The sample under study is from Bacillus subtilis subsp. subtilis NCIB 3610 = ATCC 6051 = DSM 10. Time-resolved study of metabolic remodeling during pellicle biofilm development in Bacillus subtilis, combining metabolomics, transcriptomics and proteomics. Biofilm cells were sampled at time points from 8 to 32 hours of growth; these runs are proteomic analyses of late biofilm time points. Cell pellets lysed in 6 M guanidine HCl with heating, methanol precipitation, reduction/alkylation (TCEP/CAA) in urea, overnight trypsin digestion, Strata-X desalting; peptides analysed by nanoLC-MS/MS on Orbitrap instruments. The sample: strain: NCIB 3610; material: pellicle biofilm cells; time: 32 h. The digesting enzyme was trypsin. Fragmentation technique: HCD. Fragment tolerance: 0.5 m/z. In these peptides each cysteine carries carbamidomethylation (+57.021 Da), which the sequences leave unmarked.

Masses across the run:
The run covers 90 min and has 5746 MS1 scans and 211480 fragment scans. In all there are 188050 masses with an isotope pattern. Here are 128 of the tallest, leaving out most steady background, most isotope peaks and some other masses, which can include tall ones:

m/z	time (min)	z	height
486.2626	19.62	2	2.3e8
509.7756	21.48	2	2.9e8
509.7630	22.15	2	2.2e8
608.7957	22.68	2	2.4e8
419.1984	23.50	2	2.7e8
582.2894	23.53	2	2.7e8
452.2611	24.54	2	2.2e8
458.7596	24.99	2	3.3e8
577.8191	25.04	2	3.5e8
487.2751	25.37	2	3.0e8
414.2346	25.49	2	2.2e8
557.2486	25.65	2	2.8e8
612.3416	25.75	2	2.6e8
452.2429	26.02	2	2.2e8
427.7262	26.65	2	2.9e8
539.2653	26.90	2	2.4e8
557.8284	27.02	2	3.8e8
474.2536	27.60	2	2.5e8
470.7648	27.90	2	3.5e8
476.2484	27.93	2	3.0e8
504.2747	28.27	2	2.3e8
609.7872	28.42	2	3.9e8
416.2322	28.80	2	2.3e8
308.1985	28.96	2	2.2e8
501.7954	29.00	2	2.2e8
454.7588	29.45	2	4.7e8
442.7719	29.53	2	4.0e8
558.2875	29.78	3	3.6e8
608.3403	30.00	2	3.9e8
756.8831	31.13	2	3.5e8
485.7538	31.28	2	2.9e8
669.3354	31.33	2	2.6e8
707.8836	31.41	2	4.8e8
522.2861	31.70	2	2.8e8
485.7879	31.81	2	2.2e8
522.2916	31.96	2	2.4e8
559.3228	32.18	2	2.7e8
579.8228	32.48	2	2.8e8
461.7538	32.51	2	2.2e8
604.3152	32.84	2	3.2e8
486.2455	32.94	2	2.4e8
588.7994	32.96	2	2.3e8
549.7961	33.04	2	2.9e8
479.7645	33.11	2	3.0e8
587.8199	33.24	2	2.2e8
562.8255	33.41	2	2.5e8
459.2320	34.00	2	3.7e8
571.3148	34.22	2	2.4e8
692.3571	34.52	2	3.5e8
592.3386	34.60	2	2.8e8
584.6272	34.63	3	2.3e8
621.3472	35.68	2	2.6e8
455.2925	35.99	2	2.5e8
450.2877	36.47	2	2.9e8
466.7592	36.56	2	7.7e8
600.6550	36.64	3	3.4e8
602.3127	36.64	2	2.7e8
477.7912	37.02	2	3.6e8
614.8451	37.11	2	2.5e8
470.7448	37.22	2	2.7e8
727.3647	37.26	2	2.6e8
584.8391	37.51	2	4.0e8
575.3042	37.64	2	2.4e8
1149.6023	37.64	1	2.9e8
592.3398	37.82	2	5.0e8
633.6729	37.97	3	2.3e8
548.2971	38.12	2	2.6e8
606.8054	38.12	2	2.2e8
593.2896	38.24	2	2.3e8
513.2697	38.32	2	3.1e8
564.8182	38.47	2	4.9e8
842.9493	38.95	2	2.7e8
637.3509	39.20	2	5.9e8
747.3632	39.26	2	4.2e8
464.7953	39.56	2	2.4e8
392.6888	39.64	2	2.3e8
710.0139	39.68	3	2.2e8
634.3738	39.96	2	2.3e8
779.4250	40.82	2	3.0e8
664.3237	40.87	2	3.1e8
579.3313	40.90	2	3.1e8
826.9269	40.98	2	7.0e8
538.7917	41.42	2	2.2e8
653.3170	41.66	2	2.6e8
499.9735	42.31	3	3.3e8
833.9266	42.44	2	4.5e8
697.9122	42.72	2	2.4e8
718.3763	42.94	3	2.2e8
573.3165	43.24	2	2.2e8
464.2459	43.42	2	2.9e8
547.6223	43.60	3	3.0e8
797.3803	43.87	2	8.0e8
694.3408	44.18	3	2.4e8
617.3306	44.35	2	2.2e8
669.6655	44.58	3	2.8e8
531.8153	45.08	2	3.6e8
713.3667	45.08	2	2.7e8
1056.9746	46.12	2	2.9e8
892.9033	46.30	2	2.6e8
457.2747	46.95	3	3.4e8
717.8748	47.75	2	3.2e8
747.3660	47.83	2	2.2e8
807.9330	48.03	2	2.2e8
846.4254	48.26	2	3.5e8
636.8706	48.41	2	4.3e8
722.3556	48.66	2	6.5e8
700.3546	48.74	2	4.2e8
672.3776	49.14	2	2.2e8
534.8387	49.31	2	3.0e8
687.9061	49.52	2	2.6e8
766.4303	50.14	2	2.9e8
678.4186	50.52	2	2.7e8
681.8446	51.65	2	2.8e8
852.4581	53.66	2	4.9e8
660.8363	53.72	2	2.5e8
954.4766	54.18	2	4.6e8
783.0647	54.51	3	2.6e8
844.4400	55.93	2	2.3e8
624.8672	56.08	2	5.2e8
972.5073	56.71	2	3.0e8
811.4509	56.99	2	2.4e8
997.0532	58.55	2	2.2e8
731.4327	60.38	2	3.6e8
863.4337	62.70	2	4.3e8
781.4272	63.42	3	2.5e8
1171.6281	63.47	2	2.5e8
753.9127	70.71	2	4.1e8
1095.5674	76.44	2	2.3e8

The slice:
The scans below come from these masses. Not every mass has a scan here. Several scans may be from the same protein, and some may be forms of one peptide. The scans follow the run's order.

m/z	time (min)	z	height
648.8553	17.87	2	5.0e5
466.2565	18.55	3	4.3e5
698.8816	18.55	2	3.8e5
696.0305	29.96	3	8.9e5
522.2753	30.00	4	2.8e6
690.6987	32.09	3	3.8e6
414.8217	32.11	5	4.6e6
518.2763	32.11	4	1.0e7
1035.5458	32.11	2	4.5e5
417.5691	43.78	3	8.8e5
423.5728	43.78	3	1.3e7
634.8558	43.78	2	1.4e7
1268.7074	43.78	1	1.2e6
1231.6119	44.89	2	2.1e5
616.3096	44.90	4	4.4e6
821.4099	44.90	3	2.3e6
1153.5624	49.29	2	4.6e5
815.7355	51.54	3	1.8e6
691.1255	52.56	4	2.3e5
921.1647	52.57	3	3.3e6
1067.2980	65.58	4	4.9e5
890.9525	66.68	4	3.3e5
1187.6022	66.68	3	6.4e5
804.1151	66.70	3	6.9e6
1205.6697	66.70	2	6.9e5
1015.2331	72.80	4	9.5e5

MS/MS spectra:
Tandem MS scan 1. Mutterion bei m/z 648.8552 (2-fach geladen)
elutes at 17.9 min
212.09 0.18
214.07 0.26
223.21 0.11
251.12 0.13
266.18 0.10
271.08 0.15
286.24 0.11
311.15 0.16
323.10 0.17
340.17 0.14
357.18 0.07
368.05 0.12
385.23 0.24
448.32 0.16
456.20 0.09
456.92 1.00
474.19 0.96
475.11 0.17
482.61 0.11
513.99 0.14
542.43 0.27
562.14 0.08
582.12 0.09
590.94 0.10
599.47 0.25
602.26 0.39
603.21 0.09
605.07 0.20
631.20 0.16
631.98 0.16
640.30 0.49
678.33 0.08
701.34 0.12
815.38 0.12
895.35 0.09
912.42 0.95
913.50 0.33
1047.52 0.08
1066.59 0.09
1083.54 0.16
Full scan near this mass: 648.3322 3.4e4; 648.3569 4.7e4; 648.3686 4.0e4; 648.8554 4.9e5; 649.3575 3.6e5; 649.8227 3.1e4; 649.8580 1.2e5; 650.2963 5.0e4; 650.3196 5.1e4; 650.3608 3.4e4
Best match: VNGNPNVKPTTR
ID confidence: 99%
Labelled peaks: [(456.92, "y8^2"), (474.19, "y4"), (912.42, "y8"), (602.26, "y5"), (913.50, "y8+i"), (542.43, "y10^2"), (214.07, "b2"), (599.47, "y11^2"), (385.23, "b4"), (475.11, "y4+i"), (1083.54, "y10"), (271.08, "b3"), (513.99, "y9^2"), (815.38, "y7"), (368.05, "b4-NH3"), (701.34, "y6"), (456.20, "y4-H2O"), (603.21, "y5+i"), (562.14, "b11^2"), (678.33, "b7-NH3"), (357.18, "a4")]

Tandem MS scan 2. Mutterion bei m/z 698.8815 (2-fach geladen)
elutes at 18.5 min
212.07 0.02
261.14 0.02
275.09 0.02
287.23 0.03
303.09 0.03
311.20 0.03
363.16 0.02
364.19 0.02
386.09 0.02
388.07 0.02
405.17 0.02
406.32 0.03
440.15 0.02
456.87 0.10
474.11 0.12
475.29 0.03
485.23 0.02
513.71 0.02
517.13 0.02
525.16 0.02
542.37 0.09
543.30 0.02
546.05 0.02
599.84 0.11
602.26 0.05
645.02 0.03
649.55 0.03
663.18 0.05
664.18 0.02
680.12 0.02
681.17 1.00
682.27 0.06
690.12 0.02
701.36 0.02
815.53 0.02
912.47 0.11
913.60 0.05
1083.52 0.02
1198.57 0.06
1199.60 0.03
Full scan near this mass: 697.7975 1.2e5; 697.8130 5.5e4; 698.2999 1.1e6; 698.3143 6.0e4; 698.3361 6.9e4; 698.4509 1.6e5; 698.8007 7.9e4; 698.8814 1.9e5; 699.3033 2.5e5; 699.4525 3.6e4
Relative to scan 1, this peptide measures about 100.05 Da heavier. Recurring here: scan 1's y4, y5, y6, y7, y8, y8^2, y10^2 and y11^2. Moved by the same mass: scan 1's b4 to 485.23 (b5 here).
Best match: VVN[Deamidated]GNPNVKPTTR
ID confidence: 99%
Labelled peaks: [(474.11, "y4"), (599.84, "y11^2"), (912.47, "y8"), (456.87, "y8^2"), (542.37, "y10^2"), (1198.57, "y11"), (913.60, "y8+i"), (602.26, "y5"), (1199.60, "y11+i"), (475.29, "y4+i"), (701.36, "y6"), (815.53, "y7"), (485.23, "b5")]

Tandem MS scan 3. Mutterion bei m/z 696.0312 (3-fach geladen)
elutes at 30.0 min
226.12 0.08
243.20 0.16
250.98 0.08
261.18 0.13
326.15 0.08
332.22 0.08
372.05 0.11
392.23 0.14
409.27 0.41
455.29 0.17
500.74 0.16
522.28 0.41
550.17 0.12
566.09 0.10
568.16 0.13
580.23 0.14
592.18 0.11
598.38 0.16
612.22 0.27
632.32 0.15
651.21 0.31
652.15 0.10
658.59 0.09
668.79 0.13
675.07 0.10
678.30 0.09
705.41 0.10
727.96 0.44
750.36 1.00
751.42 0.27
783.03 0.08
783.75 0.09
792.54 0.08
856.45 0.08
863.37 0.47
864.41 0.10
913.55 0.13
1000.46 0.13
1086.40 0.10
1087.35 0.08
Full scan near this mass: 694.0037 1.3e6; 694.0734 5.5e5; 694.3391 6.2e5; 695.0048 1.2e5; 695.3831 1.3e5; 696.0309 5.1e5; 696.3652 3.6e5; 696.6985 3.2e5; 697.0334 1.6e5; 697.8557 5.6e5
Best match: LM[Oxidation]NKEPVEEHIVELPHR
ID confidence: 99%
Labelled peaks: [(750.36, "y6"), (863.37, "y7"), (727.96, "y12^2"), (409.27, "y3"), (522.28, "y4"), (651.21, "y5"), (751.42, "y6+i"), (612.22, "b10^2"), (243.20, "b2-H2O or b4-H2O^2"), (500.74, "y8^2"), (632.32, "b5"), (392.23, "y3-NH3"), (1000.46, "y8"), (913.55, "y15^2"), (261.18, "b2"), (668.79, "b11^2"), (652.15, "y5+i"), (864.41, "y7+i"), (1086.40, "b9"), (658.59, "y16^3"), (326.15, "y5^2"), (783.03, "b13^2"), (856.45, "y14^2"), (792.54, "y13^2"), (1087.35, "b9+i")]

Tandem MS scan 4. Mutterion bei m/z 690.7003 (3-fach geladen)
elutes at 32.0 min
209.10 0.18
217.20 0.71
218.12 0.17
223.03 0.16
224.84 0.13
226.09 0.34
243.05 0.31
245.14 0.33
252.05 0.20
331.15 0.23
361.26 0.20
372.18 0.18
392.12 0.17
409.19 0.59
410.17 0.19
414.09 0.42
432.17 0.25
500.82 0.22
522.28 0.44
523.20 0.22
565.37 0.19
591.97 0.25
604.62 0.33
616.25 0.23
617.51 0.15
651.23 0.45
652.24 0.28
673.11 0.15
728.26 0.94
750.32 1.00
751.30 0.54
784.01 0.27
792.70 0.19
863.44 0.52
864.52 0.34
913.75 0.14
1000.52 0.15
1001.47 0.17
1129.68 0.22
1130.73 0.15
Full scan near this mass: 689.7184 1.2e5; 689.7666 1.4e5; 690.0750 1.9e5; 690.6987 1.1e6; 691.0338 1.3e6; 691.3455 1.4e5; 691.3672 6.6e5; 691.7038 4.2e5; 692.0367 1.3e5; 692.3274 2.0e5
Relative to scan 3, the neutral mass is about 15.99 Da lighter. The peaks in common include scan 3's y5, y6, y7, y8, y8^2, y12^2, y13^2 and y15^2. Moved by the same mass, divided by the ion's charge: that scan's b2 to 245.14, b5 to 616.25, b10^2 to 604.62.
Best match: LMNKEPVEEHIVELPHR
ID confidence: 99%
Labelled peaks: [(750.32, "y6"), (728.26, "y12^2"), (217.20, "a2"), (409.19, "y3"), (751.30, "y6+i"), (863.44, "y7"), (651.23, "y5"), (522.28, "y4"), (864.52, "y7+i"), (245.14, "b2"), (604.62, "b10^2"), (432.17, "y7^2"), (616.25, "b5"), (331.15, "a3"), (1129.68, "y9"), (500.82, "y8^2"), (410.17, "y3+i"), (792.70, "y13^2"), (565.37, "y9^2"), (392.12, "y3-NH3"), (1130.73, "y9+i"), (1000.52, "y8"), (913.75, "y15^2")]

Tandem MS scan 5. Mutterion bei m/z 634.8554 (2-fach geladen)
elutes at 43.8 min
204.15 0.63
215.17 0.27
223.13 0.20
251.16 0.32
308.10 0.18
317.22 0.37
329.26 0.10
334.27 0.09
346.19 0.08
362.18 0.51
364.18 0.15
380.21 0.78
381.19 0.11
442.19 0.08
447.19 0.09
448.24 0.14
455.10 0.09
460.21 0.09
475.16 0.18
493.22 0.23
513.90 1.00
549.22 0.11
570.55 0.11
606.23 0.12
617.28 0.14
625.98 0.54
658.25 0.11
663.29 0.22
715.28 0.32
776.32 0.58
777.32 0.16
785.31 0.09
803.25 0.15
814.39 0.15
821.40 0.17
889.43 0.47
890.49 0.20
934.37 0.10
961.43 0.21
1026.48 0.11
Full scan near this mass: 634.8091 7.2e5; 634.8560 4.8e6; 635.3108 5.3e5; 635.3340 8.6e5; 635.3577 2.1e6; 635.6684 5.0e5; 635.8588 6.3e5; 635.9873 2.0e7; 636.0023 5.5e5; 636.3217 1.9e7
Best match: ELHLLNTMLGK
ID confidence: 99%
Labelled peaks: [(513.90, "y9^2"), (380.21, "b3"), (204.15, "y2"), (776.32, "y7"), (625.98, "precursor-H2O^2"), (362.18, "b3-H2O"), (889.43, "y8"), (317.22, "y3"), (215.17, "a2"), (493.22, "b4"), (663.29, "y6"), (890.49, "y8+i"), (475.16, "b4-H2O"), (821.40, "b7"), (777.32, "y7+i"), (448.24, "y4"), (606.23, "b5"), (1026.48, "y9"), (570.55, "y10^2"), (381.19, "b3+i"), (549.22, "y5"), (934.37, "b8-H2O")]

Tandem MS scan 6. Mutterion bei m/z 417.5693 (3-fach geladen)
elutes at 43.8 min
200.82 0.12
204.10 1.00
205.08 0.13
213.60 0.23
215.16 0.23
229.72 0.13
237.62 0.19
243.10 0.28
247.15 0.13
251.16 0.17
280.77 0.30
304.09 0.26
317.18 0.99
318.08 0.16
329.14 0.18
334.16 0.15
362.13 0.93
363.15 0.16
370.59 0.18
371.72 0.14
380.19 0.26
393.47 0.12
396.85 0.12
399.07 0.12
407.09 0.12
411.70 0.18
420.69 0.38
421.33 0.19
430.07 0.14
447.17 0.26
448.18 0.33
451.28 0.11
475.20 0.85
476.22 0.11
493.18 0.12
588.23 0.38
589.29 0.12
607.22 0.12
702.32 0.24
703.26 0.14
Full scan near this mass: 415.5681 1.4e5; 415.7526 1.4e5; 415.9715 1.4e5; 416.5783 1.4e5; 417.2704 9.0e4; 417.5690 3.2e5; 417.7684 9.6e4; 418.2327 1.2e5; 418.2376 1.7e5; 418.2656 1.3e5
Against scan 5, this peptide measures about 18.01 Da lighter. Recurring here: scan 5's b3, b4, y2, y3 and y4.
Best match: ELHLLNT[Dehydrated]MLGK
ID confidence: 85%
Labelled peaks: [(204.10, "y2"), (317.18, "y3"), (362.13, "b3-H2O"), (475.20, "b4-H2O"), (448.18, "y4"), (243.10, "b2"), (380.19, "b3"), (702.32, "b6-H2O"), (215.16, "a2"), (411.70, "precursor-H2O^3"), (363.15, "b3-H2O+i"), (703.26, "b6-H2O+i"), (247.15, "b4^2"), (493.18, "b4"), (476.22, "b4-H2O+i")]

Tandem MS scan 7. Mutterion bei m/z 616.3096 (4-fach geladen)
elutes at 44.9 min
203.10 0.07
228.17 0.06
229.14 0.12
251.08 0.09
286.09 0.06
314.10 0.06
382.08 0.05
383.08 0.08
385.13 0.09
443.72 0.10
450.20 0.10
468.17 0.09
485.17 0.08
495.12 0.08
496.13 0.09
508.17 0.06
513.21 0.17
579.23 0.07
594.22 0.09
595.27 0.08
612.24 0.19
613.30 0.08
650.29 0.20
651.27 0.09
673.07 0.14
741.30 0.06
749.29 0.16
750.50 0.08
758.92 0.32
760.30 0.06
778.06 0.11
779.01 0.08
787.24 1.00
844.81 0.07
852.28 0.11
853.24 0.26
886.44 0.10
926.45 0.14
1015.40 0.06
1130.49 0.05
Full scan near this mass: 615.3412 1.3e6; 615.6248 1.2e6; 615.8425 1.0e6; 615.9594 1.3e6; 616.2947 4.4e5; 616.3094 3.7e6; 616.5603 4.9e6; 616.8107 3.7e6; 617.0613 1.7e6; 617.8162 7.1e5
Best match: QVDGIVFMGGNITDEHVAEFKR
ID confidence: 99%
Labelled peaks: [(787.24, "y14^2"), (650.29, "y5"), (612.24, "b6"), (513.21, "b5"), (749.29, "y6"), (673.07, "y11^2"), (926.45, "y16^2"), (852.28, "y15^2"), (443.72, "y7^2"), (886.44, "y7"), (450.20, "y3"), (496.13, "b5-NH3"), (594.22, "b6-H2O"), (651.27, "y5+i"), (485.17, "a5"), (495.12, "b5-H2O"), (613.30, "b6+i"), (383.08, "b4-NH3"), (579.23, "y4"), (286.09, "y2-NH3"), (1015.40, "y8"), (741.30, "b7-H2O"), (508.17, "y8^2"), (228.17, "b2"), (382.08, "b4-H2O"), (1130.49, "y9")]

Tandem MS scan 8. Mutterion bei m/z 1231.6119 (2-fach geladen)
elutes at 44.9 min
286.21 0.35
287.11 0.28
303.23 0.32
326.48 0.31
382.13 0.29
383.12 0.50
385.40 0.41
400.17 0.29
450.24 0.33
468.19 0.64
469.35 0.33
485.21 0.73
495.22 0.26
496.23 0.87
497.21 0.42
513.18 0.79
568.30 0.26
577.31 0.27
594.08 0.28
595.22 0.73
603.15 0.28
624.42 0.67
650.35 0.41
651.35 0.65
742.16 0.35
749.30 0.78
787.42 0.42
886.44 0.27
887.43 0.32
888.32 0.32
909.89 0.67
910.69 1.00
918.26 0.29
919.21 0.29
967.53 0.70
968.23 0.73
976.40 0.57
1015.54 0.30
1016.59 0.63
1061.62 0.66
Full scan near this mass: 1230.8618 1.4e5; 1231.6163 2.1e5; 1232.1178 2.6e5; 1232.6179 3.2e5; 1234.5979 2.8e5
Same neutral mass as scan 7, at another charge and at about the same time. The peaks in common include that scan's b5, y3, y5, y6, y7 and y8.
Best match: QVDGIVFMGGNITDEHVAEFKR
ID confidence: 90%
Labelled peaks: [(496.23, "b5-NH3"), (513.18, "b5"), (749.30, "y6"), (595.22, "b6-NH3"), (383.12, "b4-NH3"), (650.35, "y5"), (450.24, "y3"), (303.23, "y2"), (1015.54, "y8"), (382.13, "b4-H2O"), (400.17, "b4"), (594.08, "b6-H2O"), (886.44, "y7"), (495.22, "b5-H2O")]

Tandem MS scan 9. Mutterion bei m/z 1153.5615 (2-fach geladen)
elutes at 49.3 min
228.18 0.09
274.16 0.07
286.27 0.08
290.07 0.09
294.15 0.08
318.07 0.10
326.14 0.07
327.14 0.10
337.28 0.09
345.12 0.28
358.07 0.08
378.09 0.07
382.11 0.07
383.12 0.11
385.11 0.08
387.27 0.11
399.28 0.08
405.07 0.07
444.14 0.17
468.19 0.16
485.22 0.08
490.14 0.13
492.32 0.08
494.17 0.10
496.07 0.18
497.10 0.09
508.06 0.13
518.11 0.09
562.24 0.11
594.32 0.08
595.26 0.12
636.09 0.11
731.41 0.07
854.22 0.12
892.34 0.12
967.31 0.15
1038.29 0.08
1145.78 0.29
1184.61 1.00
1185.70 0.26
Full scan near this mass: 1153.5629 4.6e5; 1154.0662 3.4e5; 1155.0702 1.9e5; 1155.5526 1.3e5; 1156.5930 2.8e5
Compared with scan 7, the neutral mass is about 156.10 Da lighter. Recurring here: scan 7's b2. Shifted by that mass: that scan's y3 to 294.15 (y2 here), y5 to 494.17 (y4 here).
Best match: QVDGIVFMGGNITDEHVAEFK
ID confidence: 60%
Labelled peaks: [(496.07, "b5-NH3"), (595.26, "b6-NH3"), (383.12, "b4-NH3"), (494.17, "y4"), (228.18, "b2"), (594.32, "b6-H2O"), (485.22, "a5"), (294.15, "y2"), (405.07, "y3-H2O"), (731.41, "a7"), (382.11, "b4-H2O"), (326.14, "b3-NH3")]

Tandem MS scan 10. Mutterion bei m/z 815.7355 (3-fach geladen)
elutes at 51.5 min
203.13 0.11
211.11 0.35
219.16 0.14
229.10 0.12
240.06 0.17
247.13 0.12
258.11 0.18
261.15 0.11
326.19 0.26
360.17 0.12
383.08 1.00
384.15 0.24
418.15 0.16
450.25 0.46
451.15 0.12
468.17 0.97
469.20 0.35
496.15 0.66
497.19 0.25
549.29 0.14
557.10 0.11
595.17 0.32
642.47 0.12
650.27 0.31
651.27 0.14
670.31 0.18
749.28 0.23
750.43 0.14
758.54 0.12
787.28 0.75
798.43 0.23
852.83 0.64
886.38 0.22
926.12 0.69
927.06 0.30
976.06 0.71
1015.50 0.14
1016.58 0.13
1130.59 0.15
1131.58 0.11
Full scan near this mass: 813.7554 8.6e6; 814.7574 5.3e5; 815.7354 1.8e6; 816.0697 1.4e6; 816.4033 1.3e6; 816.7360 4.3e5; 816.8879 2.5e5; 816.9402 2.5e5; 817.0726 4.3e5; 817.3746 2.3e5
Relative to scan 8, the neutral mass is about 17.02 Da lighter. Shared peaks include scan 8's y3, y5, y6, y7 and y8. Moved by the same mass: that scan's b4 to 383.08, b5 to 496.15.
Best match: [Gln->pyro-Glu]-QVDGIVFMGGNITDEHVAEFKR
ID confidence: 99%
Labelled peaks: [(383.08, "b4"), (787.28, "y14^2"), (926.12, "y16^2"), (496.15, "b5"), (852.83, "y15^2"), (450.25, "y3"), (211.11, "b2"), (595.17, "b6"), (650.27, "y5"), (326.19, "b3"), (497.19, "b5+i"), (384.15, "b4+i"), (749.28, "y6"), (886.38, "y7"), (1130.59, "y9"), (651.27, "y5+i"), (750.43, "y6+i"), (1015.50, "y8"), (758.54, "y13^2"), (451.15, "y3+i"), (1131.58, "y9+i")]

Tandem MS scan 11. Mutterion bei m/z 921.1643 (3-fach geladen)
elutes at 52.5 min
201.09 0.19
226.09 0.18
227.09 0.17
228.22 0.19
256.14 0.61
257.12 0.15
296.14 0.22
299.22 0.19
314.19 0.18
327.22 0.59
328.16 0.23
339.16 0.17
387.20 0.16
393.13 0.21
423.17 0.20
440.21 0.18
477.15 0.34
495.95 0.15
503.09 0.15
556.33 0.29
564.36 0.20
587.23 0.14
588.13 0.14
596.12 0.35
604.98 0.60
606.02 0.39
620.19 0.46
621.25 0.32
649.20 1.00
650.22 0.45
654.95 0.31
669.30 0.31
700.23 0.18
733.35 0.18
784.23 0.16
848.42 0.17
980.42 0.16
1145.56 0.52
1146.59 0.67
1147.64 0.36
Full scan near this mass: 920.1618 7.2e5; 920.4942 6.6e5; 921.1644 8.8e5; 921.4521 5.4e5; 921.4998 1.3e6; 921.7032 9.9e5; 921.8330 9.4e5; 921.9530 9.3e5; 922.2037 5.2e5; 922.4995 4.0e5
Best match: LSLMVRPQLSTVVQPTYDIGAVAM[Oxidation]R
ID confidence: 90%
Labelled peaks: [(620.19, "y6"), (669.30, "y12^2"), (296.14, "b3-H2O"), (393.13, "y3"), (201.09, "b2"), (314.19, "b3"), (700.23, "b6"), (733.35, "y7"), (848.42, "y8")]

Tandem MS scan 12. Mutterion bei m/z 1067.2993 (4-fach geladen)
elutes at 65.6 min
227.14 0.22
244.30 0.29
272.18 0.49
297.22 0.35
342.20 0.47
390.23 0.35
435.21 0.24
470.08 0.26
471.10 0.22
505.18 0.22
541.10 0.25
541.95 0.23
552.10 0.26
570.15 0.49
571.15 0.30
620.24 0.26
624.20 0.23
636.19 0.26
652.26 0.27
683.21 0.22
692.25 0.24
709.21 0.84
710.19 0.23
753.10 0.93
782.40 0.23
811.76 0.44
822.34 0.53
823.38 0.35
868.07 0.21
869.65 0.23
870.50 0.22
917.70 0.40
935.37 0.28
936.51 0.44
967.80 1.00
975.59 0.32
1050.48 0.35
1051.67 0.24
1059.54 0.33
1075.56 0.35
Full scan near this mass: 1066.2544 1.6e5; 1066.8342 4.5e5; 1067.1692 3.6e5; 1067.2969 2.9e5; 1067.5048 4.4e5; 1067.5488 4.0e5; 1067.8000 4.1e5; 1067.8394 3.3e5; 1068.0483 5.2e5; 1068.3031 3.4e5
Best match: KPTAILSATDEM[Oxidation]ALGIIHAAQDQGLSIPEDLDIIGFDNTR
ID confidence: 90%
Labelled peaks: [(753.10, "y13^2"), (709.21, "y6"), (822.34, "y7"), (917.70, "y25^3"), (1050.48, "y9"), (390.23, "y3"), (1075.56, "b21^2"), (823.38, "y7+i"), (1059.54, "y19^2"), (975.59, "b19^2"), (935.37, "y8"), (652.26, "y5"), (692.25, "y6-NH3"), (1051.67, "y9+i"), (710.19, "y6+i"), (782.40, "b8"), (505.18, "y4")]

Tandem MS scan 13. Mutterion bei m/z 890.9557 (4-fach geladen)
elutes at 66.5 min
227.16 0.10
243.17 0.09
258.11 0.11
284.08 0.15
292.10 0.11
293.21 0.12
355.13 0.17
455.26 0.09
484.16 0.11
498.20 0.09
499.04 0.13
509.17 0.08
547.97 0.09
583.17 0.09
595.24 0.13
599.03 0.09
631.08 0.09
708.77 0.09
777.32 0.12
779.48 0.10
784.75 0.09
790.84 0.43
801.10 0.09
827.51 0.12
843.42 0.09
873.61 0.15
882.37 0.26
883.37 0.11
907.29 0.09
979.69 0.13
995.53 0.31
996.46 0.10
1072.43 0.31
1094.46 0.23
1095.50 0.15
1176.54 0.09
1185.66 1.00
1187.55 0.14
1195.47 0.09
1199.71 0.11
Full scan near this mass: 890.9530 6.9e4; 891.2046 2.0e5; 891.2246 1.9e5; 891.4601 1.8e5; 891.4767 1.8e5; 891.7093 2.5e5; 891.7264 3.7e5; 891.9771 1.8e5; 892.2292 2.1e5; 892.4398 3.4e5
Best match: SPVPIVLAASVEEQEETPSVAIDYEQAIYDAVK
ID confidence: 90%
Labelled peaks: [(284.08, "b3"), (595.24, "y5"), (777.32, "b8"), (1199.71, "y21^2 or y10"), (779.48, "y7"), (907.29, "y8")]

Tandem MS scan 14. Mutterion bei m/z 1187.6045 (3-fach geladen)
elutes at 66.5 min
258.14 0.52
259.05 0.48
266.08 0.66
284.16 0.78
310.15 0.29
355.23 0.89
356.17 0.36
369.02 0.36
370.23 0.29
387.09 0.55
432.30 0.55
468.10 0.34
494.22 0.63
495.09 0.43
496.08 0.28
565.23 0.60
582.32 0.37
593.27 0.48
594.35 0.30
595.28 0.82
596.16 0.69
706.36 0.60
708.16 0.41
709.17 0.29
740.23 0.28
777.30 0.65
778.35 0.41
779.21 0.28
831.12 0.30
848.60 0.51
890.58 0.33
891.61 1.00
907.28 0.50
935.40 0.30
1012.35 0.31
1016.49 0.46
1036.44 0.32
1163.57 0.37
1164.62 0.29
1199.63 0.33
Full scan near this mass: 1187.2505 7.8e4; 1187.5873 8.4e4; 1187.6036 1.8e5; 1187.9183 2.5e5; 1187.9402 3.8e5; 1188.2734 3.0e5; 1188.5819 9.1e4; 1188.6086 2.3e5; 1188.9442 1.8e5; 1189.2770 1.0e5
The same neutral mass as scan 13, in a different charge state and at about the same time. Shared peaks include that scan's b3, b8, y5 and y8.
Best match: SPVPIVLAASVEEQEETPSVAIDYEQAIYDAVK
ID confidence: 99%
Labelled peaks: [(891.61, "y16^2"), (595.28, "y5"), (284.16, "b3"), (266.08, "b3-H2O"), (777.30, "b8"), (494.22, "b5"), (706.36, "b7"), (432.30, "y4"), (848.60, "b9"), (907.28, "y8"), (593.27, "b6"), (778.35, "b8+i"), (708.16, "y6"), (1163.57, "b12"), (890.58, "b17^2"), (1199.63, "y10 or y21^2"), (1036.44, "y9"), (831.12, "b16-H2O^2"), (935.40, "b10"), (1164.62, "b12+i")]

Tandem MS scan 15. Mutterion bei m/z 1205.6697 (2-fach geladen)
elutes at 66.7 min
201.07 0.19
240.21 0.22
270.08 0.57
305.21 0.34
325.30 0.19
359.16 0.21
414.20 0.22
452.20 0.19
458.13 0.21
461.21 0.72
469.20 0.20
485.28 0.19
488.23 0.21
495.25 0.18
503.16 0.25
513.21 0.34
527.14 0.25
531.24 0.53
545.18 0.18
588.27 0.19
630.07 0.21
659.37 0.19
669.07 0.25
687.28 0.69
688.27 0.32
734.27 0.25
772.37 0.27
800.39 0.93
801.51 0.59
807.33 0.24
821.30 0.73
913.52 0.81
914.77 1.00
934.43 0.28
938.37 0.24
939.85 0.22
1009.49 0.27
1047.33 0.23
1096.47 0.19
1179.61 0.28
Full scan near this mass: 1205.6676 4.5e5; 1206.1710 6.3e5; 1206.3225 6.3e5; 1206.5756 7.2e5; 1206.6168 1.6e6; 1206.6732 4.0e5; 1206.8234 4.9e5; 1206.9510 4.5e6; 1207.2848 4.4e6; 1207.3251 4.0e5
Best match: KTTTVGVIIPDISSIFYSELAR
ID confidence: 90%
Labelled peaks: [(800.39, "b8"), (913.52, "b9"), (687.28, "b7"), (801.51, "b8+i"), (531.24, "b5"), (513.21, "b5-H2O"), (688.27, "b7+i"), (772.37, "a8"), (503.16, "a5"), (414.20, "b4-H2O"), (359.16, "y3"), (488.23, "y4"), (588.27, "b6"), (659.37, "a7")]

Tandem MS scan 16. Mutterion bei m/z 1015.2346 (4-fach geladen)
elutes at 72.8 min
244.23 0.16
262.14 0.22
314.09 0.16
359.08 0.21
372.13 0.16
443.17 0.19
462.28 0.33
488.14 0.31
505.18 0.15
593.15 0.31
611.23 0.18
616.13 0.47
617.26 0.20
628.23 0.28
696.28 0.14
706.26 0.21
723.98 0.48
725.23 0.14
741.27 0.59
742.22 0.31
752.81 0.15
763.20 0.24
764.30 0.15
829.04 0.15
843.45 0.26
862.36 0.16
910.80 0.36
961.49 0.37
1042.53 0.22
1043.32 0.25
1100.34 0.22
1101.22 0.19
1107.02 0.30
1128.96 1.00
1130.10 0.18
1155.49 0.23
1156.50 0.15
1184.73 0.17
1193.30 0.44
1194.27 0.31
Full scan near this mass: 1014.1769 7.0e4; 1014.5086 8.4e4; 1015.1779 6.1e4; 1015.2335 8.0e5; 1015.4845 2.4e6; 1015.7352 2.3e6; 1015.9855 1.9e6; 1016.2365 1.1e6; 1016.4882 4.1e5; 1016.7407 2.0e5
Best match: ALEEANLPFNEQFVAEGDYTYDSGLEALQHLMSLDK
ID confidence: 90%
Labelled peaks: [(1128.96, "y20^2"), (741.27, "b7"), (1193.30, "y21^2"), (462.28, "y4"), (593.15, "y5"), (742.22, "b7+i"), (628.23, "b6"), (843.45, "y7"), (1155.49, "y10"), (262.14, "y2"), (1100.34, "y19^2"), (1042.53, "y18^2"), (706.26, "y6"), (443.17, "b4"), (611.23, "b6-NH3"), (314.09, "b3"), (1156.50, "y10+i"), (829.04, "y15^2")]

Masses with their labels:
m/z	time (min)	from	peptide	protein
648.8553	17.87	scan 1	VNGNPNVKPTTR	ccpA
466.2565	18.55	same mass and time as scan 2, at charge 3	VVN[Deamidated]GNPNVKPTTR	ccpA
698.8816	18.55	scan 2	VVN[Deamidated]GNPNVKPTTR	ccpA
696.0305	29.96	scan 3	LM[Oxidation]NKEPVEEHIVELPHR	ccpA
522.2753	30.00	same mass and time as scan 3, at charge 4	LM[Oxidation]NKEPVEEHIVELPHR	ccpA
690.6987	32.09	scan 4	LMNKEPVEEHIVELPHR	ccpA
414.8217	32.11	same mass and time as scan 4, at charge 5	LMNKEPVEEHIVELPHR	ccpA
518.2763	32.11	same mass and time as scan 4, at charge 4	LMNKEPVEEHIVELPHR	ccpA
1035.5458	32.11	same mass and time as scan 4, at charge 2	LMNKEPVEEHIVELPHR	ccpA
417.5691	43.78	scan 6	ELHLLNT[Dehydrated]MLGK	ccpA
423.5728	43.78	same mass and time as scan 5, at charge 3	ELHLLNTMLGK	ccpA
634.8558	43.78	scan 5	ELHLLNTMLGK	ccpA
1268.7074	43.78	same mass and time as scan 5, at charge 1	ELHLLNTMLGK	ccpA
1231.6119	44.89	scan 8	QVDGIVFMGGNITDEHVAEFKR	ccpA
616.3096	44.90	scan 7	QVDGIVFMGGNITDEHVAEFKR	ccpA
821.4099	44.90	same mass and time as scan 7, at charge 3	QVDGIVFMGGNITDEHVAEFKR	ccpA
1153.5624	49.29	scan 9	QVDGIVFMGGNITDEHVAEFK (uncertain)	ccpA, if the peptide is right
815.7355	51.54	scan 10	[Gln->pyro-Glu]-QVDGIVFMGGNITDEHVAEFKR	ccpA
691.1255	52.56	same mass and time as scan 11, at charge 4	LSLMVRPQLSTVVQPTYDIGAVAM[Oxidation]R	ccpA
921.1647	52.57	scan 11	LSLMVRPQLSTVVQPTYDIGAVAM[Oxidation]R	ccpA
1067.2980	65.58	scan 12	KPTAILSATDEM[Oxidation]ALGIIHAAQDQGLSIPEDLDIIGFDNTR	ccpA
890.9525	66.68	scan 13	SPVPIVLAASVEEQEETPSVAIDYEQAIYDAVK	ccpA
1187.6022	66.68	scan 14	SPVPIVLAASVEEQEETPSVAIDYEQAIYDAVK	ccpA
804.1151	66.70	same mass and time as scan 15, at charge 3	KTTTVGVIIPDISSIFYSELAR	ccpA
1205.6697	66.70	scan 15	KTTTVGVIIPDISSIFYSELAR	ccpA
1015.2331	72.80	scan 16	ALEEANLPFNEQFVAEGDYTYDSGLEALQHLMSLDK	ccpA

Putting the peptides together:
- Scans 1, 2, 3, 4, 5, 6, 7, 8, 10, 11, 12, 13, 14, 15 and 16: 10 peptides of Catabolite control protein A (ccpA, P25144). These scans cover residues 23-35, 60-81, 106-171, 204-304 and 309-325 of its 334 residues. Scan 9 may belong here too.